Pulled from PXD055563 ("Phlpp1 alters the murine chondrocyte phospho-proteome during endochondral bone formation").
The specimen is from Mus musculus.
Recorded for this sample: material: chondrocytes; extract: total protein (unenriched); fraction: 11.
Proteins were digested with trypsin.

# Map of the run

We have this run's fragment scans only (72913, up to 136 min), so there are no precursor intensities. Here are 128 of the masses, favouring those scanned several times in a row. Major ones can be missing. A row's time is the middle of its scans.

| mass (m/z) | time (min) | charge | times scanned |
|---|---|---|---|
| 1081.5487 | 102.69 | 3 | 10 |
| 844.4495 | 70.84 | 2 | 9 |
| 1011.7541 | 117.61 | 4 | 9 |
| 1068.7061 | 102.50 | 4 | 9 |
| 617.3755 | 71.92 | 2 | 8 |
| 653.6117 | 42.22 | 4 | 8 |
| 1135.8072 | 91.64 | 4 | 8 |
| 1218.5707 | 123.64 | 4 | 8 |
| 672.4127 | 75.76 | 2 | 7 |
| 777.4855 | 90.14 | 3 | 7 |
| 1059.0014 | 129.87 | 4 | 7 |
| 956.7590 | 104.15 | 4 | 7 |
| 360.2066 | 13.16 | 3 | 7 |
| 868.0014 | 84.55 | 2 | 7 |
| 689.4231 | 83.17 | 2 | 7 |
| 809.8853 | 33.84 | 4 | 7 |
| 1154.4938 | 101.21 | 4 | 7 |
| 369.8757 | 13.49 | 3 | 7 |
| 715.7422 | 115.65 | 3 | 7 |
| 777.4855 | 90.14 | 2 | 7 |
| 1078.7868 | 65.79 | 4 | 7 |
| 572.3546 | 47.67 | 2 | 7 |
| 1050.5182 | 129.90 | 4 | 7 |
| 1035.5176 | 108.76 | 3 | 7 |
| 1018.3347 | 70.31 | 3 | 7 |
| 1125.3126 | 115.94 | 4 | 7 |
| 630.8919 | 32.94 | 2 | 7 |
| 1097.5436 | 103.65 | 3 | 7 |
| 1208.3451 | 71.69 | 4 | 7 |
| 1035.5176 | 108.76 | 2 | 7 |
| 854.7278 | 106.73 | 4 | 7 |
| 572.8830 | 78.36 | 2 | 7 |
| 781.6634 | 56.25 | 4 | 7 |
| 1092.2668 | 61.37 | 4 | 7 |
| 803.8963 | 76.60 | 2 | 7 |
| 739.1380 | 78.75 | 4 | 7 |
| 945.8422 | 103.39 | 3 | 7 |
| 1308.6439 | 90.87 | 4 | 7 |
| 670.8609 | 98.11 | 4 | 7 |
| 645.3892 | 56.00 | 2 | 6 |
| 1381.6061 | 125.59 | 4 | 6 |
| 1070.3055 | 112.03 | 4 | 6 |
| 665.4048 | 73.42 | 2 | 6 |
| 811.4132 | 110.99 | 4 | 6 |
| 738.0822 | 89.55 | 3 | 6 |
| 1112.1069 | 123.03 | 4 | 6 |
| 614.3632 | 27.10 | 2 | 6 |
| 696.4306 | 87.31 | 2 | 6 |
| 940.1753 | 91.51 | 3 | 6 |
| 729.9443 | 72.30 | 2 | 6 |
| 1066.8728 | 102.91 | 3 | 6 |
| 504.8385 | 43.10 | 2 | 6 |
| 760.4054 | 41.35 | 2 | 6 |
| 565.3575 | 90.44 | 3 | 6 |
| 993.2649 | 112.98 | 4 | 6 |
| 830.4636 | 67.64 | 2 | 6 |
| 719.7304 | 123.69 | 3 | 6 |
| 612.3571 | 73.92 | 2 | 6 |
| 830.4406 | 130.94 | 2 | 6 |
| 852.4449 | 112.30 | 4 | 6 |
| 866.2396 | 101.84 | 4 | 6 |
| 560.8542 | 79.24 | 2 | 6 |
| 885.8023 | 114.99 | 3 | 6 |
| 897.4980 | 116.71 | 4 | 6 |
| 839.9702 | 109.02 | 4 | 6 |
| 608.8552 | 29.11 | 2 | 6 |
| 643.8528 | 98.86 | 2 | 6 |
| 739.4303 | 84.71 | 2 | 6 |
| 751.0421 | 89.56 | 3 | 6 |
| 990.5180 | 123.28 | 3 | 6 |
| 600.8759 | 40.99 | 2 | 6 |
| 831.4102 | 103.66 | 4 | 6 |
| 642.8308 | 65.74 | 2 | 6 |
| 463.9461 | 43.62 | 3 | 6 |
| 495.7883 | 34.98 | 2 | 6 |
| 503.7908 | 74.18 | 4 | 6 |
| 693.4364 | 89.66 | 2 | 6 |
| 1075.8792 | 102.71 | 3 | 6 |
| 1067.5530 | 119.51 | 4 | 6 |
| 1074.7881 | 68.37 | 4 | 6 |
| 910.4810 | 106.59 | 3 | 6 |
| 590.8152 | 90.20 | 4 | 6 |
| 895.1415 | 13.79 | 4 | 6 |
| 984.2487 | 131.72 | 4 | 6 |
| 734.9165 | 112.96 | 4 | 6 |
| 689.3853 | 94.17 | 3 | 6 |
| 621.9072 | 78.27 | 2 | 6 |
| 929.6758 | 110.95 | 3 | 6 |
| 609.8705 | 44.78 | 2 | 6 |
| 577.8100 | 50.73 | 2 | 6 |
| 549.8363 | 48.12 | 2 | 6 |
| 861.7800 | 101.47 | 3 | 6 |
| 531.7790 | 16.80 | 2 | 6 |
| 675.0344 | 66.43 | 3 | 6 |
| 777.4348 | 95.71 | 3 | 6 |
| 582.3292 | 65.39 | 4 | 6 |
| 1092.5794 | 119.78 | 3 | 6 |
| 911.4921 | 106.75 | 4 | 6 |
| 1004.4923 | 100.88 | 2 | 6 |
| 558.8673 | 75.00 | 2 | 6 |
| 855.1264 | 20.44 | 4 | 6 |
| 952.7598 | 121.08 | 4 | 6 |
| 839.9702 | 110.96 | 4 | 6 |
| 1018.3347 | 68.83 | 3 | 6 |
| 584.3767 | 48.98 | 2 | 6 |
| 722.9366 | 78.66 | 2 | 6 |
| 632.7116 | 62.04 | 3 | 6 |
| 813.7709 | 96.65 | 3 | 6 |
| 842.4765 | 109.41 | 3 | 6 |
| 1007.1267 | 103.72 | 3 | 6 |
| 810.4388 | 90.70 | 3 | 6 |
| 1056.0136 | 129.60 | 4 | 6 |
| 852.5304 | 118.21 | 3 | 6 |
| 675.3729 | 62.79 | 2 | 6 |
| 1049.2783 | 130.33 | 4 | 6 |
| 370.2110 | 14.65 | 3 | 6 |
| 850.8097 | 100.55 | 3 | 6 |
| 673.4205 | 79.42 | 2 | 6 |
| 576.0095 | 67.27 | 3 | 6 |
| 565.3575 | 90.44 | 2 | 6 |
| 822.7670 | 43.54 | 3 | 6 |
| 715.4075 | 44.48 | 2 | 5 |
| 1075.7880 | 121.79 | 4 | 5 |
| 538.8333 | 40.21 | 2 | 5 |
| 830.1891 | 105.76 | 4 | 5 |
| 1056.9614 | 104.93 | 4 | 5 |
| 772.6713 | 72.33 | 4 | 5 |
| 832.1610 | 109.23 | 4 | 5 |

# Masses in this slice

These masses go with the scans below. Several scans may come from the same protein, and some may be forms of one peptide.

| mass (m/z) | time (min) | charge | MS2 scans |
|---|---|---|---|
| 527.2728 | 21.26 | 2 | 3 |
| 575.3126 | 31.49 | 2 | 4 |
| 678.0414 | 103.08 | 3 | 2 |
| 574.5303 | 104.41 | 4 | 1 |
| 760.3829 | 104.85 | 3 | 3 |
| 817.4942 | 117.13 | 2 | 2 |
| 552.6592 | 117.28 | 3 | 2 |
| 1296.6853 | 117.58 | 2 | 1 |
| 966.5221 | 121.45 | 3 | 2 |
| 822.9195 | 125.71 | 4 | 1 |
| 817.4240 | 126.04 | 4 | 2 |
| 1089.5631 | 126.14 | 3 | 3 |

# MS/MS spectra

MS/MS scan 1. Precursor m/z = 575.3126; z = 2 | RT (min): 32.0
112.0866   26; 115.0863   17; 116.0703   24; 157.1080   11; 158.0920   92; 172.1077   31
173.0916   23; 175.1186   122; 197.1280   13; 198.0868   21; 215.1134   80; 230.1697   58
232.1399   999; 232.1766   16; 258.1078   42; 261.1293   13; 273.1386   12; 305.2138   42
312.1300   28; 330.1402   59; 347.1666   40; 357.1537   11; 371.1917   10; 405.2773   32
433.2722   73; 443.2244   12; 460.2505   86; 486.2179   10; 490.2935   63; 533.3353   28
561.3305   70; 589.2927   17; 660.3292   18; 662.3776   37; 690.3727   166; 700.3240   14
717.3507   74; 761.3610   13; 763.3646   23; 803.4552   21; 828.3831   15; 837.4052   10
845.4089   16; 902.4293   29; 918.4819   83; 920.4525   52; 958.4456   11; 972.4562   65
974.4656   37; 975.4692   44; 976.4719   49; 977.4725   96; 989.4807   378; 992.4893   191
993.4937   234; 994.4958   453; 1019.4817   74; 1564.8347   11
Likeliest peptide: [TMTpro]-QGAEIDGR (0.99)
From: Nucleolin (Ncl, P09405)
Peak annotations:
112.0866   26 imm R-NH3; 115.0863   17 unassigned; 116.0703   24 unassigned; 157.1080   11 y1-H2O; 158.0920   92 y1-NH3; 172.1077   31 unassigned
173.0916   23 unassigned; 175.1186   122 y1; 197.1280   13 unassigned; 198.0868   21 unassigned; 215.1134   80 y2-NH3; 230.1697   58 unassigned
232.1399   999 y2; 232.1766   16 unassigned; 258.1078   42 int GAE; 261.1293   13 unassigned; 273.1386   12 unassigned; 305.2138   42 cleaved tag
312.1300   28 unassigned; 330.1402   59 y3-NH3; 347.1666   40 y3; 357.1537   11 unassigned; 371.1917   10 int GAEI; 405.2773   32 a1
433.2722   73 b1; 443.2244   12 y4-NH3; 460.2505   86 y4; 486.2179   10 unassigned; 490.2935   63 b2; 533.3353   28 a3
561.3305   70 b3; 589.2927   17 y5; 660.3292   18 y6; 662.3776   37 a4; 690.3727   166 b4; 700.3240   14 y7-NH3
717.3507   74 y7; 761.3610   13 unassigned; 763.3646   23 unassigned; 803.4552   21 b5; 828.3831   15 unassigned; 837.4052   10 unassigned
845.4089   16 unassigned; 902.4293   29 unassigned; 918.4819   83 b6; 920.4525   52 unassigned; 958.4456   11 unassigned; 972.4562   65 unassigned
974.4656   37 unassigned; 975.4692   44 unassigned; 976.4719   49 unassigned; 977.4725   96 unassigned; 989.4807   378 unassigned; 992.4893   191 unassigned
993.4937   234 unassigned; 994.4958   453 unassigned; 1019.4817   74 unassigned; 1564.8347   11 unassigned

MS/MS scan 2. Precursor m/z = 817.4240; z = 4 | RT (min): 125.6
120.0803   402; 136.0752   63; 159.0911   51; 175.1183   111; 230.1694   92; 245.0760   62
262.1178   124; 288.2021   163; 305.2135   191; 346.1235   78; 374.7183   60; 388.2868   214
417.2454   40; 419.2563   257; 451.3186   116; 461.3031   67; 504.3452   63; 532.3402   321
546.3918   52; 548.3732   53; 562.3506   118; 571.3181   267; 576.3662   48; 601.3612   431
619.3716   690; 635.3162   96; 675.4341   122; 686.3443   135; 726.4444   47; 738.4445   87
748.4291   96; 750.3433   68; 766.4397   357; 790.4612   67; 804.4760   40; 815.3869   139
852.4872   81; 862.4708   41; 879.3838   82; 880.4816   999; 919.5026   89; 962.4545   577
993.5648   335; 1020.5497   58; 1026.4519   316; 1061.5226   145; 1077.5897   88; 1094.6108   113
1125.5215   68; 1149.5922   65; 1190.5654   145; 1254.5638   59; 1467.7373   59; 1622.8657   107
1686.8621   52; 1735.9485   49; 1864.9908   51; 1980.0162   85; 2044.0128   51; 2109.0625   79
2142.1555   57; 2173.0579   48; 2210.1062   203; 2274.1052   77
Likeliest peptide: [TMTpro]-NLSFNITEDELK[TMTpro]EVFEDAM[Oxidation]EIR (0.99)
From: Nucleolin (Ncl, P09405)
Peak annotations:
120.0803   402 imm F; 136.0752   63 unassigned; 159.0911   51 unassigned; 175.1183   111 y1; 230.1694   92 unassigned; 245.0760   62 int ED
262.1178   124 int FN; 288.2021   163 y2; 305.2135   191 cleaved tag; 346.1235   78 int TED; 374.7183   60 unassigned; 388.2868   214 unassigned
417.2454   40 y3; 419.2563   257 b1; 451.3186   116 unassigned; 461.3031   67 unassigned; 504.3452   63 a2; 532.3402   321 b2
546.3918   52 int LK[TMTpro]; 548.3732   53 unassigned; 562.3506   118 int K[TMTpro]E; 571.3181   267 y5-CH4SO; 576.3662   48 unassigned; 601.3612   431 b3-H2O
619.3716   690 b3; 635.3162   96 y5; 675.4341   122 int ELK[TMTpro]; 686.3443   135 y6-CH4SO; 726.4444   47 unassigned; 738.4445   87 a4
748.4291   96 b4-H2O; 750.3433   68 y6; 766.4397   357 b4; 790.4612   67 int DELK[TMTpro]; 804.4760   40 int ELK[TMTpro]E; 815.3869   139 y7-CH4SO
852.4872   81 a5; 862.4708   41 b5-H2O; 879.3838   82 y7; 880.4816   999 b5; 919.5026   89 unassigned; 962.4545   577 y8-CH4SO
993.5648   335 b6; 1020.5497   58 unassigned; 1026.4519   316 y8; 1061.5226   145 y9-CH4SO; 1077.5897   88 b7-NH3; 1094.6108   113 b7
1125.5215   68 y9; 1149.5922   65 unassigned; 1190.5654   145 y10-CH4SO; 1254.5638   59 y10; 1467.7373   59 b10; 1622.8657   107 y11-CH4SO
1686.8621   52 y11; 1735.9485   49 y12-CH4SO; 1864.9908   51 y13-CH4SO; 1980.0162   85 y14-CH4SO; 2044.0128   51 y14; 2109.0625   79 y15-CH4SO
2142.1555   57 b13; 2173.0579   48 y15; 2210.1062   203 y16-CH4SO; 2274.1052   77 y16

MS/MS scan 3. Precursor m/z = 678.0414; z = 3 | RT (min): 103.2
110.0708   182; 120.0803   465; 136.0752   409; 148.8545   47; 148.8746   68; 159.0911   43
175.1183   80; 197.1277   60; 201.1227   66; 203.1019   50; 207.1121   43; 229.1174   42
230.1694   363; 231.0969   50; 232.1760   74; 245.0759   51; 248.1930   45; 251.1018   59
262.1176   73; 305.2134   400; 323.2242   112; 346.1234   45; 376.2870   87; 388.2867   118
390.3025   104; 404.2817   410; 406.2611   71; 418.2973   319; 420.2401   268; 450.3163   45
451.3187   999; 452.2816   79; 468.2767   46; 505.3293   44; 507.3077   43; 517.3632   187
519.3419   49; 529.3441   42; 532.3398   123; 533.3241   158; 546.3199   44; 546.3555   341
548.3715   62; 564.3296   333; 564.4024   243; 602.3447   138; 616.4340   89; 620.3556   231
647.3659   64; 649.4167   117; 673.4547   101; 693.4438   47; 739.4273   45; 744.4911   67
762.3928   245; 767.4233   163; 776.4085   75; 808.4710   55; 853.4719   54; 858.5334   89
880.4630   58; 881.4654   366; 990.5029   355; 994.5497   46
Likeliest peptide: [TMTpro]-N[Deamidated]LSFNITEDELK[TMTpro] (0.99)
From: Nucleolin (Ncl, P09405)
Peak annotations:
110.0708   182 unassigned; 120.0803   465 imm F; 136.0752   409 unassigned; 148.8545   47 unassigned; 148.8746   68 unassigned; 159.0911   43 unassigned
175.1183   80 unassigned; 197.1277   60 unassigned; 201.1227   66 unassigned; 203.1019   50 unassigned; 207.1121   43 unassigned; 229.1174   42 unassigned
230.1694   363 unassigned; 231.0969   50 unassigned; 232.1760   74 unassigned; 245.0759   51 unassigned; 248.1930   45 unassigned; 251.1018   59 unassigned
262.1176   73 unassigned; 305.2134   400 cleaved tag; 323.2242   112 unassigned; 346.1234   45 int TED; 376.2870   87 unassigned; 388.2867   118 unassigned
390.3025   104 unassigned; 404.2817   410 unassigned; 406.2611   71 unassigned; 418.2973   319 unassigned; 420.2401   268 b1; 450.3163   45 unassigned
451.3187   999 y1; 452.2816   79 unassigned; 468.2767   46 unassigned; 505.3293   44 a2; 507.3077   43 unassigned; 517.3632   187 unassigned
519.3419   49 unassigned; 529.3441   42 unassigned; 532.3398   123 unassigned; 533.3241   158 b2; 546.3199   44 unassigned; 546.3555   341 unassigned
548.3715   62 unassigned; 564.3296   333 unassigned; 564.4024   243 y2; 602.3447   138 b3-H2O; 616.4340   89 unassigned; 620.3556   231 b3
647.3659   64 unassigned; 649.4167   117 unassigned; 673.4547   101 unassigned; 693.4438   47 y3; 739.4273   45 a4; 744.4911   67 unassigned
762.3928   245 unassigned; 767.4233   163 b4; 776.4085   75 unassigned; 808.4710   55 y4; 853.4719   54 a5; 858.5334   89 unassigned
880.4630   58 unassigned; 881.4654   366 b5; 990.5029   355 unassigned; 994.5497   46 b6

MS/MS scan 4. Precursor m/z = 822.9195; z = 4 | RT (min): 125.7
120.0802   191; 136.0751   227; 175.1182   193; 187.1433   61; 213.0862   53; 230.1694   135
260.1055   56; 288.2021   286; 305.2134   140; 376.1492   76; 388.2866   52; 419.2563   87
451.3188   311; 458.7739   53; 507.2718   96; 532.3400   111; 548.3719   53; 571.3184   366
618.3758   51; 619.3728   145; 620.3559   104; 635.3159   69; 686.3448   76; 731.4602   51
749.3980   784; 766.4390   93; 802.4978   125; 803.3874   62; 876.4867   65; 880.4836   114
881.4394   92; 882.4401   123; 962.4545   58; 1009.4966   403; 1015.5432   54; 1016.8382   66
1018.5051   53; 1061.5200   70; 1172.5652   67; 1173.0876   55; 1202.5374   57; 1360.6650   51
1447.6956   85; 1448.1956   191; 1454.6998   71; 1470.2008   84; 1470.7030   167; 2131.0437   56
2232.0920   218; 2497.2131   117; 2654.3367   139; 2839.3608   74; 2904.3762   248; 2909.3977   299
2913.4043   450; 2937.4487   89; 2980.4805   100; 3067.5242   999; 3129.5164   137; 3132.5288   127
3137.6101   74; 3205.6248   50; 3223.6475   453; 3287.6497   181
Likeliest peptide: [TMTpro]-NLSFNITEDELK[TMTpro]EVFEDAM[Oxidation]EIR with a sodium ion in place of a proton (+21.982 Da); the site is not settled (0.40)
From: Nucleolin (Ncl, P09405), if the peptide is right
Peak annotations:
120.0802   191 imm F; 136.0751   227 unassigned; 175.1182   193 y1; 187.1433   61 unassigned; 213.0862   53 unassigned; 230.1694   135 unassigned
260.1055   56 unassigned; 288.2021   286 y2; 305.2134   140 cleaved tag; 376.1492   76 unassigned; 388.2866   52 unassigned; 419.2563   87 b1
451.3188   311 unassigned; 458.7739   53 unassigned; 507.2718   96 unassigned; 532.3400   111 b2; 548.3719   53 unassigned; 571.3184   366 y5-CH4SO
618.3758   51 unassigned; 619.3728   145 b3; 620.3559   104 unassigned; 635.3159   69 y5; 686.3448   76 y6-CH4SO; 731.4602   51 unassigned
749.3980   784 unassigned; 766.4390   93 b4; 802.4978   125 unassigned; 803.3874   62 unassigned; 876.4867   65 unassigned; 880.4836   114 b5
881.4394   92 unassigned; 882.4401   123 unassigned; 962.4545   58 y8-CH4SO; 1009.4966   403 unassigned; 1015.5432   54 unassigned; 1016.8382   66 unassigned
1018.5051   53 unassigned; 1061.5200   70 y9-CH4SO; 1172.5652   67 unassigned; 1173.0876   55 unassigned; 1202.5374   57 unassigned; 1360.6650   51 b9
1447.6956   85 unassigned; 1448.1956   191 unassigned; 1454.6998   71 unassigned; 1470.2008   84 unassigned; 1470.7030   167 unassigned; 2131.0437   56 y15-CH4SO
2232.0920   218 y16-CH4SO; 2497.2131   117 unassigned; 2654.3367   139 b17; 2839.3608   74 unassigned; 2904.3762   248 unassigned; 2909.3977   299 unassigned
2913.4043   450 unassigned; 2937.4487   89 b20-CH4SO; 2980.4805   100 unassigned; 3067.5242   999 unassigned; 3129.5164   137 unassigned; 3132.5288   127 unassigned
3137.6101   74 unassigned; 3205.6248   50 unassigned; 3223.6475   453 unassigned; 3287.6497   181 unassigned

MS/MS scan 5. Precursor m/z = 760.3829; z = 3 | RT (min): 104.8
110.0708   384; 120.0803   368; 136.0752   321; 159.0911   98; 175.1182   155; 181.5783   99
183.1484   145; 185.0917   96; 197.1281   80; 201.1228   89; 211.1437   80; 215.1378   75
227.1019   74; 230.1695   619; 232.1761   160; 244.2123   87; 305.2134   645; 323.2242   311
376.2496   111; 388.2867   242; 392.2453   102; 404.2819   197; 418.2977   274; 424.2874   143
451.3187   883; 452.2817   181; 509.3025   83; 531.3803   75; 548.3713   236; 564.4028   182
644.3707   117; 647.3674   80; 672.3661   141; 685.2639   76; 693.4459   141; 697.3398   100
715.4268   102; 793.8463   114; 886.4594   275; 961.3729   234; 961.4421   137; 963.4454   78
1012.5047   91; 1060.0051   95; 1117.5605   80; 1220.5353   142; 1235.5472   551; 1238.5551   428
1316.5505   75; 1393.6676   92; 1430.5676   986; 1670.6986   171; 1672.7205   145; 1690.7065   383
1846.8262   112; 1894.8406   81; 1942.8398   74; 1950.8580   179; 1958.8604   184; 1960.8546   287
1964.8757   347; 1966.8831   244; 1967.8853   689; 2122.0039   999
Likeliest peptide: [TMTpro]-FGYVDFESAEDLEK[TMTpro], carrying a sodium ion in place of a proton (+21.982 Da) at an undetermined site (0.90)
From: Nucleolin (Ncl, P09405)
Peak annotations:
110.0708   384 unassigned; 120.0803   368 imm F; 136.0752   321 imm Y; 159.0911   98 unassigned; 175.1182   155 unassigned; 181.5783   99 unassigned
183.1484   145 unassigned; 185.0917   96 unassigned; 197.1281   80 unassigned; 201.1228   89 unassigned; 211.1437   80 unassigned; 215.1378   75 unassigned
227.1019   74 unassigned; 230.1695   619 unassigned; 232.1761   160 unassigned; 244.2123   87 unassigned; 305.2134   645 cleaved tag; 323.2242   311 unassigned
376.2496   111 unassigned; 388.2867   242 unassigned; 392.2453   102 unassigned; 404.2819   197 unassigned; 418.2977   274 unassigned; 424.2874   143 a1
451.3187   883 y1; 452.2817   181 b1; 509.3025   83 b2; 531.3803   75 unassigned; 548.3713   236 unassigned; 564.4028   182 unassigned
644.3707   117 a3; 647.3674   80 unassigned; 672.3661   141 b3; 685.2639   76 unassigned; 693.4459   141 y3; 697.3398   100 y9++
715.4268   102 unassigned; 793.8463   114 unassigned; 886.4594   275 b5; 961.3729   234 unassigned; 961.4421   137 unassigned; 963.4454   78 unassigned
1012.5047   91 unassigned; 1060.0051   95 unassigned; 1117.5605   80 y7; 1220.5353   142 unassigned; 1235.5472   551 unassigned; 1238.5551   428 unassigned
1316.5505   75 unassigned; 1393.6676   92 y9; 1430.5676   986 unassigned; 1670.6986   171 unassigned; 1672.7205   145 unassigned; 1690.7065   383 unassigned
1846.8262   112 unassigned; 1894.8406   81 unassigned; 1942.8398   74 unassigned; 1950.8580   179 unassigned; 1958.8604   184 unassigned; 1960.8546   287 unassigned
1964.8757   347 unassigned; 1966.8831   244 unassigned; 1967.8853   689 unassigned; 2122.0039   999 unassigned

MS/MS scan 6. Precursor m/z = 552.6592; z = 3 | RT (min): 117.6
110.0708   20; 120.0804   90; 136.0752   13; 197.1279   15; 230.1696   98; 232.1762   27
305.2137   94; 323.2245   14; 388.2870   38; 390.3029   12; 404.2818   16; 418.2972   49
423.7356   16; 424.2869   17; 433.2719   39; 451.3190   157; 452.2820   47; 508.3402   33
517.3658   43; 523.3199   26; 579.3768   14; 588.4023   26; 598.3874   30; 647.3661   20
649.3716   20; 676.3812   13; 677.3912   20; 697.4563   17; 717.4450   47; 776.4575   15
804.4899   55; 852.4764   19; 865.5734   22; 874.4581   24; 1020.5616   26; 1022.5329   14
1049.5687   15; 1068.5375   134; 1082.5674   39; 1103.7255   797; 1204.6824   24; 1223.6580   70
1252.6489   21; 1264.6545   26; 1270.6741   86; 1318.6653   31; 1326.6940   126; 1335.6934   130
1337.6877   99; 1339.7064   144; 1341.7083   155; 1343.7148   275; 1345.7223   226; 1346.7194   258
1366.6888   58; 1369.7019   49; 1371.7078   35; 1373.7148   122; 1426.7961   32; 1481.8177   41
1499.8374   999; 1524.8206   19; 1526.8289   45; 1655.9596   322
Likeliest peptide: [TMTpro]-FAISELFAK[TMTpro] plus a sodium ion in place of a proton (+21.982 Da), site not determined (0.40)
From: Nucleolin (Ncl, P09405), if the peptide is right
Peak annotations:
110.0708   20 unassigned; 120.0804   90 imm F; 136.0752   13 unassigned; 197.1279   15 unassigned; 230.1696   98 unassigned; 232.1762   27 unassigned
305.2137   94 cleaved tag; 323.2245   14 unassigned; 388.2870   38 unassigned; 390.3029   12 unassigned; 404.2818   16 unassigned; 418.2972   49 unassigned
423.7356   16 unassigned; 424.2869   17 a1; 433.2719   39 unassigned; 451.3190   157 y1; 452.2820   47 b1; 508.3402   33 unassigned
517.3658   43 unassigned; 523.3199   26 b2; 579.3768   14 unassigned; 588.4023   26 unassigned; 598.3874   30 unassigned; 647.3661   20 unassigned
649.3716   20 unassigned; 676.3812   13 unassigned; 677.3912   20 unassigned; 697.4563   17 unassigned; 717.4450   47 unassigned; 776.4575   15 unassigned
804.4899   55 unassigned; 852.4764   19 unassigned; 865.5734   22 unassigned; 874.4581   24 b5; 1020.5616   26 y6; 1022.5329   14 unassigned
1049.5687   15 unassigned; 1068.5375   134 unassigned; 1082.5674   39 unassigned; 1103.7255   797 unassigned; 1204.6824   24 y8; 1223.6580   70 unassigned
1252.6489   21 unassigned; 1264.6545   26 unassigned; 1270.6741   86 unassigned; 1318.6653   31 unassigned; 1326.6940   126 unassigned; 1335.6934   130 unassigned
1337.6877   99 unassigned; 1339.7064   144 unassigned; 1341.7083   155 unassigned; 1343.7148   275 unassigned; 1345.7223   226 unassigned; 1346.7194   258 unassigned
1366.6888   58 unassigned; 1369.7019   49 unassigned; 1371.7078   35 unassigned; 1373.7148   122 unassigned; 1426.7961   32 unassigned; 1481.8177   41 unassigned
1499.8374   999 unassigned; 1524.8206   19 unassigned; 1526.8289   45 unassigned; 1655.9596   322 p

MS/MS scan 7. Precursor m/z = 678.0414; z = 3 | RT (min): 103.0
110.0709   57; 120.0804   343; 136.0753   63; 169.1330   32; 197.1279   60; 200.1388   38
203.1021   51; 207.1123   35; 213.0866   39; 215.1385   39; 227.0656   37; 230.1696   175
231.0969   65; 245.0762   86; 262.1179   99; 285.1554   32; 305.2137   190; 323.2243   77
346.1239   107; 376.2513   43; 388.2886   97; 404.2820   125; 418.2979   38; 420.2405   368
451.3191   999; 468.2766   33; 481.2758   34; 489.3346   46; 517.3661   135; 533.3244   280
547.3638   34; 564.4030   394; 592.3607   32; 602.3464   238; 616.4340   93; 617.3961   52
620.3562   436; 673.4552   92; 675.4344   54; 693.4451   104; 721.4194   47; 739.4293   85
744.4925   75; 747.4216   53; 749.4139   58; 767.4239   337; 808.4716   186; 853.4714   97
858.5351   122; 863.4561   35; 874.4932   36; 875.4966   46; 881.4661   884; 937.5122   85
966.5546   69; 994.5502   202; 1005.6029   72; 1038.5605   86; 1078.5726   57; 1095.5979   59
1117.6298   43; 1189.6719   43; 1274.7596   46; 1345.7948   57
Same precursor as scan 3 and at about the same time. The peaks in common include that scan's b3, b4, b5, b6, y1, y2, y3 and y4.
Likeliest peptide: [TMTpro]-N[Deamidated]LSFNITEDELK[TMTpro] (0.99)
From: Nucleolin (Ncl, P09405)
Peak annotations:
110.0709   57 unassigned; 120.0804   343 imm F; 136.0753   63 unassigned; 169.1330   32 unassigned; 197.1279   60 int IT-H2O; 200.1388   38 unassigned
203.1021   51 int TE-CO; 207.1123   35 unassigned; 213.0866   39 int TE-H2O; 215.1385   39 int IT; 227.0656   37 int ED-H2O; 230.1696   175 unassigned
231.0969   65 int TE; 245.0762   86 int ED; 262.1179   99 int FN; 285.1554   32 unassigned; 305.2137   190 cleaved tag; 323.2243   77 unassigned
346.1239   107 int TED; 376.2513   43 unassigned; 388.2886   97 unassigned; 404.2820   125 unassigned; 418.2979   38 unassigned; 420.2405   368 b1
451.3191   999 y1; 468.2766   33 unassigned; 481.2758   34 unassigned; 489.3346   46 unassigned; 517.3661   135 unassigned; 533.3244   280 b2
547.3638   34 unassigned; 564.4030   394 y2; 592.3607   32 a3; 602.3464   238 b3-H2O; 616.4340   93 unassigned; 617.3961   52 unassigned
620.3562   436 b3; 673.4552   92 unassigned; 675.4344   54 y3-H2O; 693.4451   104 y3; 721.4194   47 unassigned; 739.4293   85 a4
744.4925   75 unassigned; 747.4216   53 unassigned; 749.4139   58 b4-H2O; 767.4239   337 b4; 808.4716   186 y4; 853.4714   97 a5
858.5351   122 unassigned; 863.4561   35 b5-H2O; 874.4932   36 unassigned; 875.4966   46 unassigned; 881.4661   884 b5; 937.5122   85 y5
966.5546   69 a6; 994.5502   202 b6; 1005.6029   72 unassigned; 1038.5605   86 y6; 1078.5726   57 b7-NH3; 1095.5979   59 b7
1117.6298   43 unassigned; 1189.6719   43 unassigned; 1274.7596   46 unassigned; 1345.7948   57 unassigned

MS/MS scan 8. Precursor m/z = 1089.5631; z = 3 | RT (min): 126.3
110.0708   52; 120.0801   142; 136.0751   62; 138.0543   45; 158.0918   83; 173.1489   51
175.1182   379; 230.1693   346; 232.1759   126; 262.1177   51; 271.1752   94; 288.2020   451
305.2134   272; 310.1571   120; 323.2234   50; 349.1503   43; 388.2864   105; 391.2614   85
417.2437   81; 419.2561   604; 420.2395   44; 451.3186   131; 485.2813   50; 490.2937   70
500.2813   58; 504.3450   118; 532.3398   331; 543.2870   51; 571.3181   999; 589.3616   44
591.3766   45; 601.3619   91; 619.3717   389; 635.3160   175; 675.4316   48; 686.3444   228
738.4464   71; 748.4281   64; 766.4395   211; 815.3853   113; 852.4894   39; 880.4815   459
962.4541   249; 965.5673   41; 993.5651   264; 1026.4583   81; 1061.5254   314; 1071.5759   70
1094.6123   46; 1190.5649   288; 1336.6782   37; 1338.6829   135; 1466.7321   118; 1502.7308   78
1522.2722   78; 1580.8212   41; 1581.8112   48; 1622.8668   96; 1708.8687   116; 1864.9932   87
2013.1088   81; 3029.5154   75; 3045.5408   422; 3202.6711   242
Same neutral mass as scan 2, at another charge. The peaks in common include scan 2's b5, b6, b7, y1, y2, y3, y5 and y8.
Likeliest peptide: [TMTpro]-NLSFNITEDELK[TMTpro]EVFEDAM[Oxidation]EIR (0.99)
From: Nucleolin (Ncl, P09405)
Peak annotations:
110.0708   52 unassigned; 120.0801   142 imm F; 136.0751   62 unassigned; 138.0543   45 unassigned; 158.0918   83 y1-NH3; 173.1489   51 unassigned
175.1182   379 y1; 230.1693   346 unassigned; 232.1759   126 unassigned; 262.1177   51 int FN; 271.1752   94 y2-NH3; 288.2020   451 y2
305.2134   272 cleaved tag; 310.1571   120 unassigned; 323.2234   50 unassigned; 349.1503   43 int SFN; 388.2864   105 unassigned; 391.2614   85 a1
417.2437   81 y3; 419.2561   604 b1; 420.2395   44 unassigned; 451.3186   131 unassigned; 485.2813   50 unassigned; 490.2937   70 unassigned
500.2813   58 y4-CH4SO; 504.3450   118 a2; 532.3398   331 b2; 543.2870   51 unassigned; 571.3181   999 y5-CH4SO; 589.3616   44 unassigned
591.3766   45 a3; 601.3619   91 b3-H2O; 619.3717   389 b3; 635.3160   175 y5; 675.4316   48 int ELK[TMTpro]; 686.3444   228 y6-CH4SO
738.4464   71 a4; 748.4281   64 b4-H2O; 766.4395   211 b4; 815.3853   113 y7-CH4SO; 852.4894   39 a5; 880.4815   459 b5
962.4541   249 y8-CH4SO; 965.5673   41 a6; 993.5651   264 b6; 1026.4583   81 y8; 1061.5254   314 y9-CH4SO; 1071.5759   70 b13++
1094.6123   46 b7; 1190.5649   288 y10-CH4SO; 1336.6782   37 unassigned; 1338.6829   135 b9; 1466.7321   118 unassigned; 1502.7308   78 unassigned
1522.2722   78 unassigned; 1580.8212   41 b11; 1581.8112   48 b11 isotope; 1622.8668   96 y11-CH4SO; 1708.8687   116 unassigned; 1864.9932   87 y13-CH4SO
2013.1088   81 b12; 3029.5154   75 unassigned; 3045.5408   422 unassigned; 3202.6711   242 unassigned

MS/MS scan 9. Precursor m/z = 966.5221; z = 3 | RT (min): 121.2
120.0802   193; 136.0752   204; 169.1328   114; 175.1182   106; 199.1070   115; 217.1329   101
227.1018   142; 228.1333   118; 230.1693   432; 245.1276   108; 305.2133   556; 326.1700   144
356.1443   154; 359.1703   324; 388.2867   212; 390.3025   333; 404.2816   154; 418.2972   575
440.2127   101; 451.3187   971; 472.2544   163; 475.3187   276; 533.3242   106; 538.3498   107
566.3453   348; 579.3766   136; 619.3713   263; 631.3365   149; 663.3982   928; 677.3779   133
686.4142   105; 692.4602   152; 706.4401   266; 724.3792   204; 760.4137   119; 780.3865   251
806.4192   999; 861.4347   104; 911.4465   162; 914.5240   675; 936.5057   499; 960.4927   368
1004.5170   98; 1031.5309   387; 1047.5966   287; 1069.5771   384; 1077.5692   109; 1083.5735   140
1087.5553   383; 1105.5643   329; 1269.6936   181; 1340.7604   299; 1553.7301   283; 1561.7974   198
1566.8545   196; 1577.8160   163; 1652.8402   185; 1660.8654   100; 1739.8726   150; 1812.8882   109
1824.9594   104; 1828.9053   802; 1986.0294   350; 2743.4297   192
Likeliest peptide: [TMTpro]-VEGSEPTTPFNLFIGNLNPN[Deamidated]K[TMTpro] (0.90)
From: Nucleolin (Ncl, P09405)
Peak annotations:
120.0802   193 imm F; 136.0752   204 unassigned; 169.1328   114 unassigned; 175.1182   106 unassigned; 199.1070   115 unassigned; 217.1329   101 unassigned
227.1018   142 unassigned; 228.1333   118 unassigned; 230.1693   432 unassigned; 245.1276   108 unassigned; 305.2133   556 cleaved tag; 326.1700   144 unassigned
356.1443   154 unassigned; 359.1703   324 int PFN; 388.2867   212 unassigned; 390.3025   333 unassigned; 404.2816   154 b1; 418.2972   575 unassigned
440.2127   101 int LNPN[Deamidated]; 451.3187   971 y1; 472.2544   163 int PFNL; 475.3187   276 unassigned; 533.3242   106 b2; 538.3498   107 unassigned
566.3453   348 y2; 579.3766   136 unassigned; 619.3713   263 unassigned; 631.3365   149 unassigned; 663.3982   928 y3; 677.3779   133 b4
686.4142   105 unassigned; 692.4602   152 unassigned; 706.4401   266 unassigned; 724.3792   204 unassigned; 760.4137   119 y4-NH3; 780.3865   251 unassigned
806.4192   999 b5; 861.4347   104 unassigned; 911.4465   162 unassigned; 914.5240   675 unassigned; 936.5057   499 unassigned; 960.4927   368 unassigned
1004.5170   98 b7; 1031.5309   387 unassigned; 1047.5966   287 unassigned; 1069.5771   384 unassigned; 1077.5692   109 a8; 1083.5735   140 unassigned
1087.5553   383 b8-H2O; 1105.5643   329 b8; 1269.6936   181 unassigned; 1340.7604   299 unassigned; 1553.7301   283 unassigned; 1561.7974   198 unassigned
1566.8545   196 unassigned; 1577.8160   163 unassigned; 1652.8402   185 unassigned; 1660.8654   100 unassigned; 1739.8726   150 unassigned; 1812.8882   109 unassigned
1824.9594   104 unassigned; 1828.9053   802 unassigned; 1986.0294   350 unassigned; 2743.4297   192 unassigned

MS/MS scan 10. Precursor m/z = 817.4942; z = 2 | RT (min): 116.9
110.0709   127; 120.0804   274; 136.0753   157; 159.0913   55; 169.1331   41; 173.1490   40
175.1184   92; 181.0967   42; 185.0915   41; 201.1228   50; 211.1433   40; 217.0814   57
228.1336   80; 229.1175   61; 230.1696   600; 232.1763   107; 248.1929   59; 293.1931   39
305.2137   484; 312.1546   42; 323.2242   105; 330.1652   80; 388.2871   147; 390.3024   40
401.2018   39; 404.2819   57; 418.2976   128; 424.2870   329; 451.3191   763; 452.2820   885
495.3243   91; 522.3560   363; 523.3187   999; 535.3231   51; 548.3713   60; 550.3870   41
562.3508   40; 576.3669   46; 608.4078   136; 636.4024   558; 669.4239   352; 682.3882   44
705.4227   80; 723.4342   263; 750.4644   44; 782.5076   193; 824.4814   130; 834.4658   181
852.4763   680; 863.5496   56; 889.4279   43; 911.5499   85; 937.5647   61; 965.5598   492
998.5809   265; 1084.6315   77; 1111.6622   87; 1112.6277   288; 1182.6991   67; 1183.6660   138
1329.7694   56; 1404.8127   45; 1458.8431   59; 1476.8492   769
Likeliest peptide: [TMTpro]-FAISELFAK[TMTpro] (0.99)
From: Nucleolin (Ncl, P09405)
Peak annotations:
110.0709   127 unassigned; 120.0804   274 imm F; 136.0753   157 unassigned; 159.0913   55 unassigned; 169.1331   41 unassigned; 173.1490   40 unassigned
175.1184   92 unassigned; 181.0967   42 unassigned; 185.0915   41 unassigned; 201.1228   50 int IS; 211.1433   40 unassigned; 217.0814   57 int SE
228.1336   80 unassigned; 229.1175   61 unassigned; 230.1696   600 unassigned; 232.1763   107 unassigned; 248.1929   59 unassigned; 293.1931   39 unassigned
305.2137   484 cleaved tag; 312.1546   42 int ISE-H2O; 323.2242   105 unassigned; 330.1652   80 int ISE; 388.2871   147 unassigned; 390.3024   40 unassigned
401.2018   39 int AISE; 404.2819   57 unassigned; 418.2976   128 unassigned; 424.2870   329 a1; 451.3191   763 y1; 452.2820   885 b1
495.3243   91 a2; 522.3560   363 y2; 523.3187   999 b2; 535.3231   51 unassigned; 548.3713   60 unassigned; 550.3870   41 unassigned
562.3508   40 unassigned; 576.3669   46 unassigned; 608.4078   136 a3; 636.4024   558 b3; 669.4239   352 y3; 682.3882   44 unassigned
705.4227   80 b4-H2O; 723.4342   263 b4; 750.4644   44 unassigned; 782.5076   193 y4; 824.4814   130 a5; 834.4658   181 b5-H2O
852.4763   680 b5; 863.5496   56 unassigned; 889.4279   43 unassigned; 911.5499   85 y5; 937.5647   61 a6; 965.5598   492 b6
998.5809   265 y6; 1084.6315   77 a7; 1111.6622   87 y7; 1112.6277   288 b7; 1182.6991   67 y8; 1183.6660   138 b8
1329.7694   56 unassigned; 1404.8127   45 unassigned; 1458.8431   59 unassigned; 1476.8492   769 unassigned

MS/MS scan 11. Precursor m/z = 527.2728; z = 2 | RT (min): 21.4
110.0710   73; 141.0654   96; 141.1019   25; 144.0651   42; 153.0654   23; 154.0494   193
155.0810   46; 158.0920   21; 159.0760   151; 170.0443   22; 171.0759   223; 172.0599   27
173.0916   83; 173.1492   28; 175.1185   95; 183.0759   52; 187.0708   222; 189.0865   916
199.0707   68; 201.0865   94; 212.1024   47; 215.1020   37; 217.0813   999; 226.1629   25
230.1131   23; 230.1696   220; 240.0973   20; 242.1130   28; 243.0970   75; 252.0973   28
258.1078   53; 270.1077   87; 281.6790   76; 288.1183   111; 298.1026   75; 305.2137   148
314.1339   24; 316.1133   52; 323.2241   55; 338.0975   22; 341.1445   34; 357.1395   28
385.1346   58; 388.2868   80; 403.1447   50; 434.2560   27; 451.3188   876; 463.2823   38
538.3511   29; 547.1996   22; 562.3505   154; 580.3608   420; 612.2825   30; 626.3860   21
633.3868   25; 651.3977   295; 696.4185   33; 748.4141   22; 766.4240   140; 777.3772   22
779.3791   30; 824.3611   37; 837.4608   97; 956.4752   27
Likeliest peptide: SEADAEK[TMTpro] (0.98)
From: Nucleolin (Ncl, P09405)
Peak annotations:
110.0710   73 unassigned; 141.0654   96 unassigned; 141.1019   25 unassigned; 144.0651   42 unassigned; 153.0654   23 unassigned; 154.0494   193 unassigned
155.0810   46 unassigned; 158.0920   21 unassigned; 159.0760   151 int AD-CO; 170.0443   22 unassigned; 171.0759   223 unassigned; 172.0599   27 unassigned
173.0916   83 int EA-CO; 173.1492   28 unassigned; 175.1185   95 unassigned; 183.0759   52 int EA-H2O; 187.0708   222 int AD; 189.0865   916 a2
199.0707   68 b2-H2O; 201.0865   94 int EA; 212.1024   47 unassigned; 215.1020   37 unassigned; 217.0813   999 b2; 226.1629   25 unassigned
230.1131   23 unassigned; 230.1696   220 unassigned; 240.0973   20 unassigned; 242.1130   28 unassigned; 243.0970   75 unassigned; 252.0973   28 unassigned
258.1078   53 int ADA; 270.1077   87 b3-H2O; 281.6790   76 unassigned; 288.1183   111 b3; 298.1026   75 int EAD-H2O; 305.2137   148 cleaved tag
314.1339   24 unassigned; 316.1133   52 int EAD; 323.2241   55 unassigned; 338.0975   22 unassigned; 341.1445   34 unassigned; 357.1395   28 unassigned
385.1346   58 b4-H2O; 388.2868   80 unassigned; 403.1447   50 b4; 434.2560   27 unassigned; 451.3188   876 y1; 463.2823   38 unassigned
538.3511   29 unassigned; 547.1996   22 unassigned; 562.3505   154 y2-H2O; 580.3608   420 y2; 612.2825   30 unassigned; 626.3860   21 unassigned
633.3868   25 y3-H2O; 651.3977   295 y3; 696.4185   33 unassigned; 748.4141   22 y4-H2O; 766.4240   140 y4; 777.3772   22 unassigned
779.3791   30 unassigned; 824.3611   37 unassigned; 837.4608   97 y5; 956.4752   27 unassigned

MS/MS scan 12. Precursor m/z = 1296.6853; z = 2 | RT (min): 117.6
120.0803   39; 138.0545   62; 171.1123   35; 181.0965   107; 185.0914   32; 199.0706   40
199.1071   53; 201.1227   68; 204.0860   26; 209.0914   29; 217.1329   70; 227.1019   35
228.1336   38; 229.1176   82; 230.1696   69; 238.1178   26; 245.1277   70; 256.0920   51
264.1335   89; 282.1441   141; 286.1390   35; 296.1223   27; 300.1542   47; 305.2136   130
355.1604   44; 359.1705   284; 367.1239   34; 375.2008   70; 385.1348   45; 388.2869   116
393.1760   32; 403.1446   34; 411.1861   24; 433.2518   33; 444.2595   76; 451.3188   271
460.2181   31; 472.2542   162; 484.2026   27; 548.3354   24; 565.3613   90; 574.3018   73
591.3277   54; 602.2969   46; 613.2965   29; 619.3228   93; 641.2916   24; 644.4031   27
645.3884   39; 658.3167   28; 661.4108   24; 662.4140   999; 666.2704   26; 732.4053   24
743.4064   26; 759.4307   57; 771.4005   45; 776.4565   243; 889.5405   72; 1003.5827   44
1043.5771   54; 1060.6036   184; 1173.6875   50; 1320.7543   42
Likeliest peptide: VEGSEPTTPFNLFIGNLNPNK[TMTpro] (0.99)
From: Nucleolin (Ncl, P09405)
Peak annotations:
120.0803   39 imm F; 138.0545   62 unassigned; 171.1123   35 int IG; 181.0965   107 int PT-H2O; 185.0914   32 unassigned; 199.0706   40 unassigned
199.1071   53 int PT; 201.1227   68 a2; 204.0860   26 unassigned; 209.0914   29 int EP-H2O; 217.1329   70 int PF-CO; 227.1019   35 int EP
228.1336   38 int NL; 229.1176   82 b2; 230.1696   69 unassigned; 238.1178   26 unassigned; 245.1277   70 int PF; 256.0920   51 unassigned
264.1335   89 unassigned; 282.1441   141 int PTT-H2O; 286.1390   35 b3; 296.1223   27 unassigned; 300.1542   47 int PTT; 305.2136   130 cleaved tag
355.1604   44 b4-H2O; 359.1705   284 int PFN; 367.1239   34 unassigned; 375.2008   70 int FNL; 385.1348   45 unassigned; 388.2869   116 unassigned
393.1760   32 unassigned; 403.1446   34 int EGSE; 411.1861   24 unassigned; 433.2518   33 unassigned; 444.2595   76 unassigned; 451.3188   271 y1
460.2181   31 int TPFN; 472.2542   162 int PFNL; 484.2026   27 b5-H2O; 548.3354   24 y2-NH3; 565.3613   90 y2; 574.3018   73 unassigned
591.3277   54 unassigned; 602.2969   46 unassigned; 613.2965   29 unassigned; 619.3228   93 int PFNLF; 641.2916   24 unassigned; 644.4031   27 y3-H2O
645.3884   39 y3-NH3; 658.3167   28 int PTTPFN; 661.4108   24 unassigned; 662.4140   999 y3; 666.2704   26 unassigned; 732.4053   24 int PFNLFI
743.4064   26 unassigned; 759.4307   57 y4-NH3; 771.4005   45 unassigned; 776.4565   243 y4; 889.5405   72 y5; 1003.5827   44 y6
1043.5771   54 y7-NH3; 1060.6036   184 y7; 1173.6875   50 y8; 1320.7543   42 y9

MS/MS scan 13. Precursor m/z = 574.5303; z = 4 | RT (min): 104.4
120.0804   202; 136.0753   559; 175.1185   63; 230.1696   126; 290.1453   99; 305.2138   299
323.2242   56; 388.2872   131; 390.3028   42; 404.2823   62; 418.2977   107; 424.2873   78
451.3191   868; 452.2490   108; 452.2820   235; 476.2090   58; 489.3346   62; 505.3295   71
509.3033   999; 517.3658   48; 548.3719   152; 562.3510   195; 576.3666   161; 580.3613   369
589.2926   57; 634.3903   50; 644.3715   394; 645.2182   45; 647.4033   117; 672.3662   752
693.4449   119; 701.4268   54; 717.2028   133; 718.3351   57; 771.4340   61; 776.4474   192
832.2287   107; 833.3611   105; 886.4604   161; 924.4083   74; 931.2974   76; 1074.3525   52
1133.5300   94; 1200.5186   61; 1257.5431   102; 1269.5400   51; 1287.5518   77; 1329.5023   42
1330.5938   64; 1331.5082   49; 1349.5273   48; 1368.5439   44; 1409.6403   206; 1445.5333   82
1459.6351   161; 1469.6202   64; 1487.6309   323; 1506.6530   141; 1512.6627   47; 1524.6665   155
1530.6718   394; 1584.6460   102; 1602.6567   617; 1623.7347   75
Against scan 5, this peptide measures about 15.97 Da heavier. The peaks in common include scan 5's b1, b2, b3, b5, y1 and y3. Moved by the same mass: scan 5's y9 to 1409.6403.
Likeliest peptide: [TMTpro]-FGYVDFESAEDLEK[TMTpro] + a calcium ion in place of two protons (+37.947 Da) (site open) (0.90)
From: Nucleolin (Ncl, P09405)
Peak annotations:
120.0804   202 imm F; 136.0753   559 imm Y; 175.1185   63 unassigned; 230.1696   126 unassigned; 290.1453   99 unassigned; 305.2138   299 cleaved tag
323.2242   56 unassigned; 388.2872   131 unassigned; 390.3028   42 unassigned; 404.2823   62 unassigned; 418.2977   107 unassigned; 424.2873   78 a1
451.3191   868 y1; 452.2490   108 unassigned; 452.2820   235 b1; 476.2090   58 unassigned; 489.3346   62 unassigned; 505.3295   71 unassigned
509.3033   999 b2; 517.3658   48 unassigned; 548.3719   152 unassigned; 562.3510   195 y2-H2O; 576.3666   161 unassigned; 580.3613   369 y2
589.2926   57 unassigned; 634.3903   50 unassigned; 644.3715   394 a3; 645.2182   45 unassigned; 647.4033   117 unassigned; 672.3662   752 b3
693.4449   119 y3; 701.4268   54 unassigned; 717.2028   133 unassigned; 718.3351   57 unassigned; 771.4340   61 b4; 776.4474   192 unassigned
832.2287   107 unassigned; 833.3611   105 unassigned; 886.4604   161 b5; 924.4083   74 unassigned; 931.2974   76 unassigned; 1074.3525   52 unassigned
1133.5300   94 unassigned; 1200.5186   61 b7; 1257.5431   102 unassigned; 1269.5400   51 b8-H2O; 1287.5518   77 b8; 1329.5023   42 unassigned
1330.5938   64 unassigned; 1331.5082   49 unassigned; 1349.5273   48 unassigned; 1368.5439   44 unassigned; 1409.6403   206 y9; 1445.5333   82 unassigned
1459.6351   161 a10; 1469.6202   64 b10-H2O; 1487.6309   323 b10; 1506.6530   141 y10-H2O; 1512.6627   47 unassigned; 1524.6665   155 y10
1530.6718   394 unassigned; 1584.6460   102 b11-H2O; 1602.6567   617 b11; 1623.7347   75 y11

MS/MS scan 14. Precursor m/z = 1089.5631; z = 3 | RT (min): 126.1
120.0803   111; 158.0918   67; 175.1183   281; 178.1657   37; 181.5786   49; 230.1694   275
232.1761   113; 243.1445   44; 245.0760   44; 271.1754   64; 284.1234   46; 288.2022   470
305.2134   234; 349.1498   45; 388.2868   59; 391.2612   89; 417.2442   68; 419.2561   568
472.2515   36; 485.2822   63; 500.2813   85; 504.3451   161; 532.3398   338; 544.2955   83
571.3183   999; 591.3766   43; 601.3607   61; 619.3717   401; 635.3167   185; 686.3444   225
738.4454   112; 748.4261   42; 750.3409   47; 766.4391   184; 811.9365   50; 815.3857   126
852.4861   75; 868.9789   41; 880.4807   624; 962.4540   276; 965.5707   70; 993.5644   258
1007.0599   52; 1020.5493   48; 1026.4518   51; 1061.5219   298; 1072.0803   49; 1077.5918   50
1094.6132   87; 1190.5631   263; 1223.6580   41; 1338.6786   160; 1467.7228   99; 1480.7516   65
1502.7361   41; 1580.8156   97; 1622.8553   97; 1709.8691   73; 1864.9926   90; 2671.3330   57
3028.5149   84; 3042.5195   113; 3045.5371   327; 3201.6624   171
Same precursor as scan 8 and at about the same time. The peaks in common include that scan's b7, b9, b11, y1, y2, y3, y5 and y8.
Likeliest peptide: [TMTpro]-NLSFNITEDELK[TMTpro]EVFEDAM[Oxidation]EIR (0.99)
From: Nucleolin (Ncl, P09405)
Peak annotations:
120.0803   111 imm F; 158.0918   67 y1-NH3; 175.1183   281 y1; 178.1657   37 unassigned; 181.5786   49 unassigned; 230.1694   275 unassigned
232.1761   113 unassigned; 243.1445   44 unassigned; 245.0760   44 int ED; 271.1754   64 y2-NH3; 284.1234   46 unassigned; 288.2022   470 y2
305.2134   234 cleaved tag; 349.1498   45 int SFN; 388.2868   59 unassigned; 391.2612   89 a1; 417.2442   68 y3; 419.2561   568 b1
472.2515   36 unassigned; 485.2822   63 unassigned; 500.2813   85 y4-CH4SO; 504.3451   161 a2; 532.3398   338 b2; 544.2955   83 unassigned
571.3183   999 y5-CH4SO; 591.3766   43 a3; 601.3607   61 b3-H2O; 619.3717   401 b3; 635.3167   185 y5; 686.3444   225 y6-CH4SO
738.4454   112 a4; 748.4261   42 b4-H2O; 750.3409   47 y6; 766.4391   184 b4; 811.9365   50 unassigned; 815.3857   126 y7-CH4SO
852.4861   75 a5; 868.9789   41 unassigned; 880.4807   624 b5; 962.4540   276 y8-CH4SO; 965.5707   70 a6; 993.5644   258 b6
1007.0599   52 b12++; 1020.5493   48 unassigned; 1026.4518   51 y8; 1061.5219   298 y9-CH4SO; 1072.0803   49 unassigned; 1077.5918   50 b7-NH3
1094.6132   87 b7; 1190.5631   263 y10-CH4SO; 1223.6580   41 b8; 1338.6786   160 b9; 1467.7228   99 b10; 1480.7516   65 unassigned
1502.7361   41 unassigned; 1580.8156   97 b11; 1622.8553   97 y11-CH4SO; 1709.8691   73 unassigned; 1864.9926   90 y13-CH4SO; 2671.3330   57 y20-CH4SO
3028.5149   84 unassigned; 3042.5195   113 unassigned; 3045.5371   327 unassigned; 3201.6624   171 unassigned

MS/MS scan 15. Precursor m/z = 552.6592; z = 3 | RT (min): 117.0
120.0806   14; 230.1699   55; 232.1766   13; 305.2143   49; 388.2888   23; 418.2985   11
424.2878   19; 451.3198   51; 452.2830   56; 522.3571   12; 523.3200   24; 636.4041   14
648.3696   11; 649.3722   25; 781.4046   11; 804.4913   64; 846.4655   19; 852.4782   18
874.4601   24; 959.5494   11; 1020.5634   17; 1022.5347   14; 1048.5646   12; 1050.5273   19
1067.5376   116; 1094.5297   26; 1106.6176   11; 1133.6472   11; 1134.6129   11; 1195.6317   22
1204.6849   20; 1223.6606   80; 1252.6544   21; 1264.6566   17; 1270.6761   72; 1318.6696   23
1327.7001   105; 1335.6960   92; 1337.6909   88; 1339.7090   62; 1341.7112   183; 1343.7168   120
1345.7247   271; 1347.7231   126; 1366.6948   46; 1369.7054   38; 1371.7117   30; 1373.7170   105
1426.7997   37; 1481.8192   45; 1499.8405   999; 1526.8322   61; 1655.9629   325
Likeliest peptide: [TMTpro]-FAISELFAK[TMTpro] + a sodium ion in place of a proton (+21.982 Da) (site open) (0.40)
From: Nucleolin (Ncl, P09405), if the peptide is right
Peak annotations:
120.0806   14 imm F; 230.1699   55 unassigned; 232.1766   13 unassigned; 305.2143   49 cleaved tag; 388.2888   23 unassigned; 418.2985   11 unassigned
424.2878   19 a1; 451.3198   51 y1; 452.2830   56 b1; 522.3571   12 y2; 523.3200   24 b2; 636.4041   14 b3
648.3696   11 unassigned; 649.3722   25 unassigned; 781.4046   11 unassigned; 804.4913   64 unassigned; 846.4655   19 a5; 852.4782   18 unassigned
874.4601   24 b5; 959.5494   11 unassigned; 1020.5634   17 y6; 1022.5347   14 unassigned; 1048.5646   12 unassigned; 1050.5273   19 unassigned
1067.5376   116 unassigned; 1094.5297   26 unassigned; 1106.6176   11 a7; 1133.6472   11 y7; 1134.6129   11 b7; 1195.6317   22 unassigned
1204.6849   20 y8; 1223.6606   80 unassigned; 1252.6544   21 unassigned; 1264.6566   17 unassigned; 1270.6761   72 unassigned; 1318.6696   23 unassigned
1327.7001   105 unassigned; 1335.6960   92 unassigned; 1337.6909   88 unassigned; 1339.7090   62 unassigned; 1341.7112   183 unassigned; 1343.7168   120 unassigned
1345.7247   271 unassigned; 1347.7231   126 unassigned; 1366.6948   46 unassigned; 1369.7054   38 unassigned; 1371.7117   30 unassigned; 1373.7170   105 unassigned
1426.7997   37 unassigned; 1481.8192   45 unassigned; 1499.8405   999 unassigned; 1526.8322   61 unassigned; 1655.9629   325 p

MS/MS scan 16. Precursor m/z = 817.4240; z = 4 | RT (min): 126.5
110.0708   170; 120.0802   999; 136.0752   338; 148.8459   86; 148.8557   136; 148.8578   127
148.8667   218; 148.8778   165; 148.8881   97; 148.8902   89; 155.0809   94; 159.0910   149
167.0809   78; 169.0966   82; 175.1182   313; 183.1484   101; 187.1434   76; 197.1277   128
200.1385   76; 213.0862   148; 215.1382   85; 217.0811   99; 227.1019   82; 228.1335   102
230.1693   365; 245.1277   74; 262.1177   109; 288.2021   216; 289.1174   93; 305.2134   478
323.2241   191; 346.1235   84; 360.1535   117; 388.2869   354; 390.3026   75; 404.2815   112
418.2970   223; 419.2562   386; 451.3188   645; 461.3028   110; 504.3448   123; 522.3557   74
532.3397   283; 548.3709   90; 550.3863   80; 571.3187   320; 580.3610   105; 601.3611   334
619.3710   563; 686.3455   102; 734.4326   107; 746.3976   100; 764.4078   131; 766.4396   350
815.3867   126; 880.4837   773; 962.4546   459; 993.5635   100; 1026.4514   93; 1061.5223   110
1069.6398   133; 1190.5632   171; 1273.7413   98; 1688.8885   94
The same precursor as scan 2. The peaks in common include that scan's b2, b3, b4, b5, b6, y1, y2 and y8.
Likeliest peptide: [TMTpro]-NLSFNITEDELK[TMTpro]EVFEDAM[Oxidation]EIR (0.90)
From: Nucleolin (Ncl, P09405)
Peak annotations:
110.0708   170 unassigned; 120.0802   999 imm F; 136.0752   338 unassigned; 148.8459   86 unassigned; 148.8557   136 unassigned; 148.8578   127 unassigned
148.8667   218 unassigned; 148.8778   165 unassigned; 148.8881   97 unassigned; 148.8902   89 unassigned; 155.0809   94 unassigned; 159.0910   149 unassigned
167.0809   78 unassigned; 169.0966   82 unassigned; 175.1182   313 y1; 183.1484   101 unassigned; 187.1434   76 unassigned; 197.1277   128 unassigned
200.1385   76 unassigned; 213.0862   148 unassigned; 215.1382   85 unassigned; 217.0811   99 unassigned; 227.1019   82 unassigned; 228.1335   102 unassigned
230.1693   365 unassigned; 245.1277   74 unassigned; 262.1177   109 unassigned; 288.2021   216 y2; 289.1174   93 unassigned; 305.2134   478 cleaved tag
323.2241   191 unassigned; 346.1235   84 int TED; 360.1535   117 unassigned; 388.2869   354 unassigned; 390.3026   75 unassigned; 404.2815   112 unassigned
418.2970   223 unassigned; 419.2562   386 b1; 451.3188   645 unassigned; 461.3028   110 unassigned; 504.3448   123 a2; 522.3557   74 unassigned
532.3397   283 b2; 548.3709   90 unassigned; 550.3863   80 unassigned; 571.3187   320 y5-CH4SO; 580.3610   105 unassigned; 601.3611   334 b3-H2O
619.3710   563 b3; 686.3455   102 y6-CH4SO; 734.4326   107 unassigned; 746.3976   100 unassigned; 764.4078   131 unassigned; 766.4396   350 b4
815.3867   126 y7-CH4SO; 880.4837   773 b5; 962.4546   459 y8-CH4SO; 993.5635   100 b6; 1026.4514   93 y8; 1061.5223   110 y9-CH4SO
1069.6398   133 unassigned; 1190.5632   171 y10-CH4SO; 1273.7413   98 unassigned; 1688.8885   94 unassigned

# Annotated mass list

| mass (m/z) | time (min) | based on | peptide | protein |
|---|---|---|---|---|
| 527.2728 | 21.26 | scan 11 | SEADAEK[TMTpro] | Ncl |
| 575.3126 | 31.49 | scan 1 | [TMTpro]-QGAEIDGR | Ncl |
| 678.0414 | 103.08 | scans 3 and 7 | [TMTpro]-N[Deamidated]LSFNITEDELK[TMTpro] | Ncl |
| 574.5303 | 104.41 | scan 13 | [TMTpro]-FGYVDFESAEDLEK[TMTpro] with a calcium ion in place of two protons (+37.947 Da); the site is not settled | Ncl |
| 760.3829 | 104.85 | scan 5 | [TMTpro]-FGYVDFESAEDLEK[TMTpro] with a sodium ion in place of a proton (+21.982 Da); the site is not settled | Ncl |
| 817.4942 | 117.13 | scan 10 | [TMTpro]-FAISELFAK[TMTpro] | Ncl |
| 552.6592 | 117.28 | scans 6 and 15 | [TMTpro]-FAISELFAK[TMTpro] + a sodium ion in place of a proton (+21.982 Da) (site open) (only a guess) | Ncl, if the peptide is right |
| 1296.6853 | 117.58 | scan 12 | VEGSEPTTPFNLFIGNLNPNK[TMTpro] | Ncl |
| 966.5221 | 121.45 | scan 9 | [TMTpro]-VEGSEPTTPFNLFIGNLNPN[Deamidated]K[TMTpro] | Ncl |
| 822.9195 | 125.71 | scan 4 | [TMTpro]-NLSFNITEDELK[TMTpro]EVFEDAM[Oxidation]EIR with a sodium ion in place of a proton (+21.982 Da) (unlocalised) (only a guess) | Ncl, if the peptide is right |
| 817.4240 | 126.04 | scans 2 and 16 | [TMTpro]-NLSFNITEDELK[TMTpro]EVFEDAM[Oxidation]EIR | Ncl |
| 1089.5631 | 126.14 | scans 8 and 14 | [TMTpro]-NLSFNITEDELK[TMTpro]EVFEDAM[Oxidation]EIR | Ncl |

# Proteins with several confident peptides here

- Scans 1, 2, 3, 5, 7, 8, 9, 10, 11, 12, 13, 14 and 16: 7 peptides of Nucleolin (Ncl, P09405). These scans cover residues 300-320, 327-335, 351-364, 401-422, 440-446 and 452-459 of its 707 residues. Scans 4, 6 and 15 may belong here too.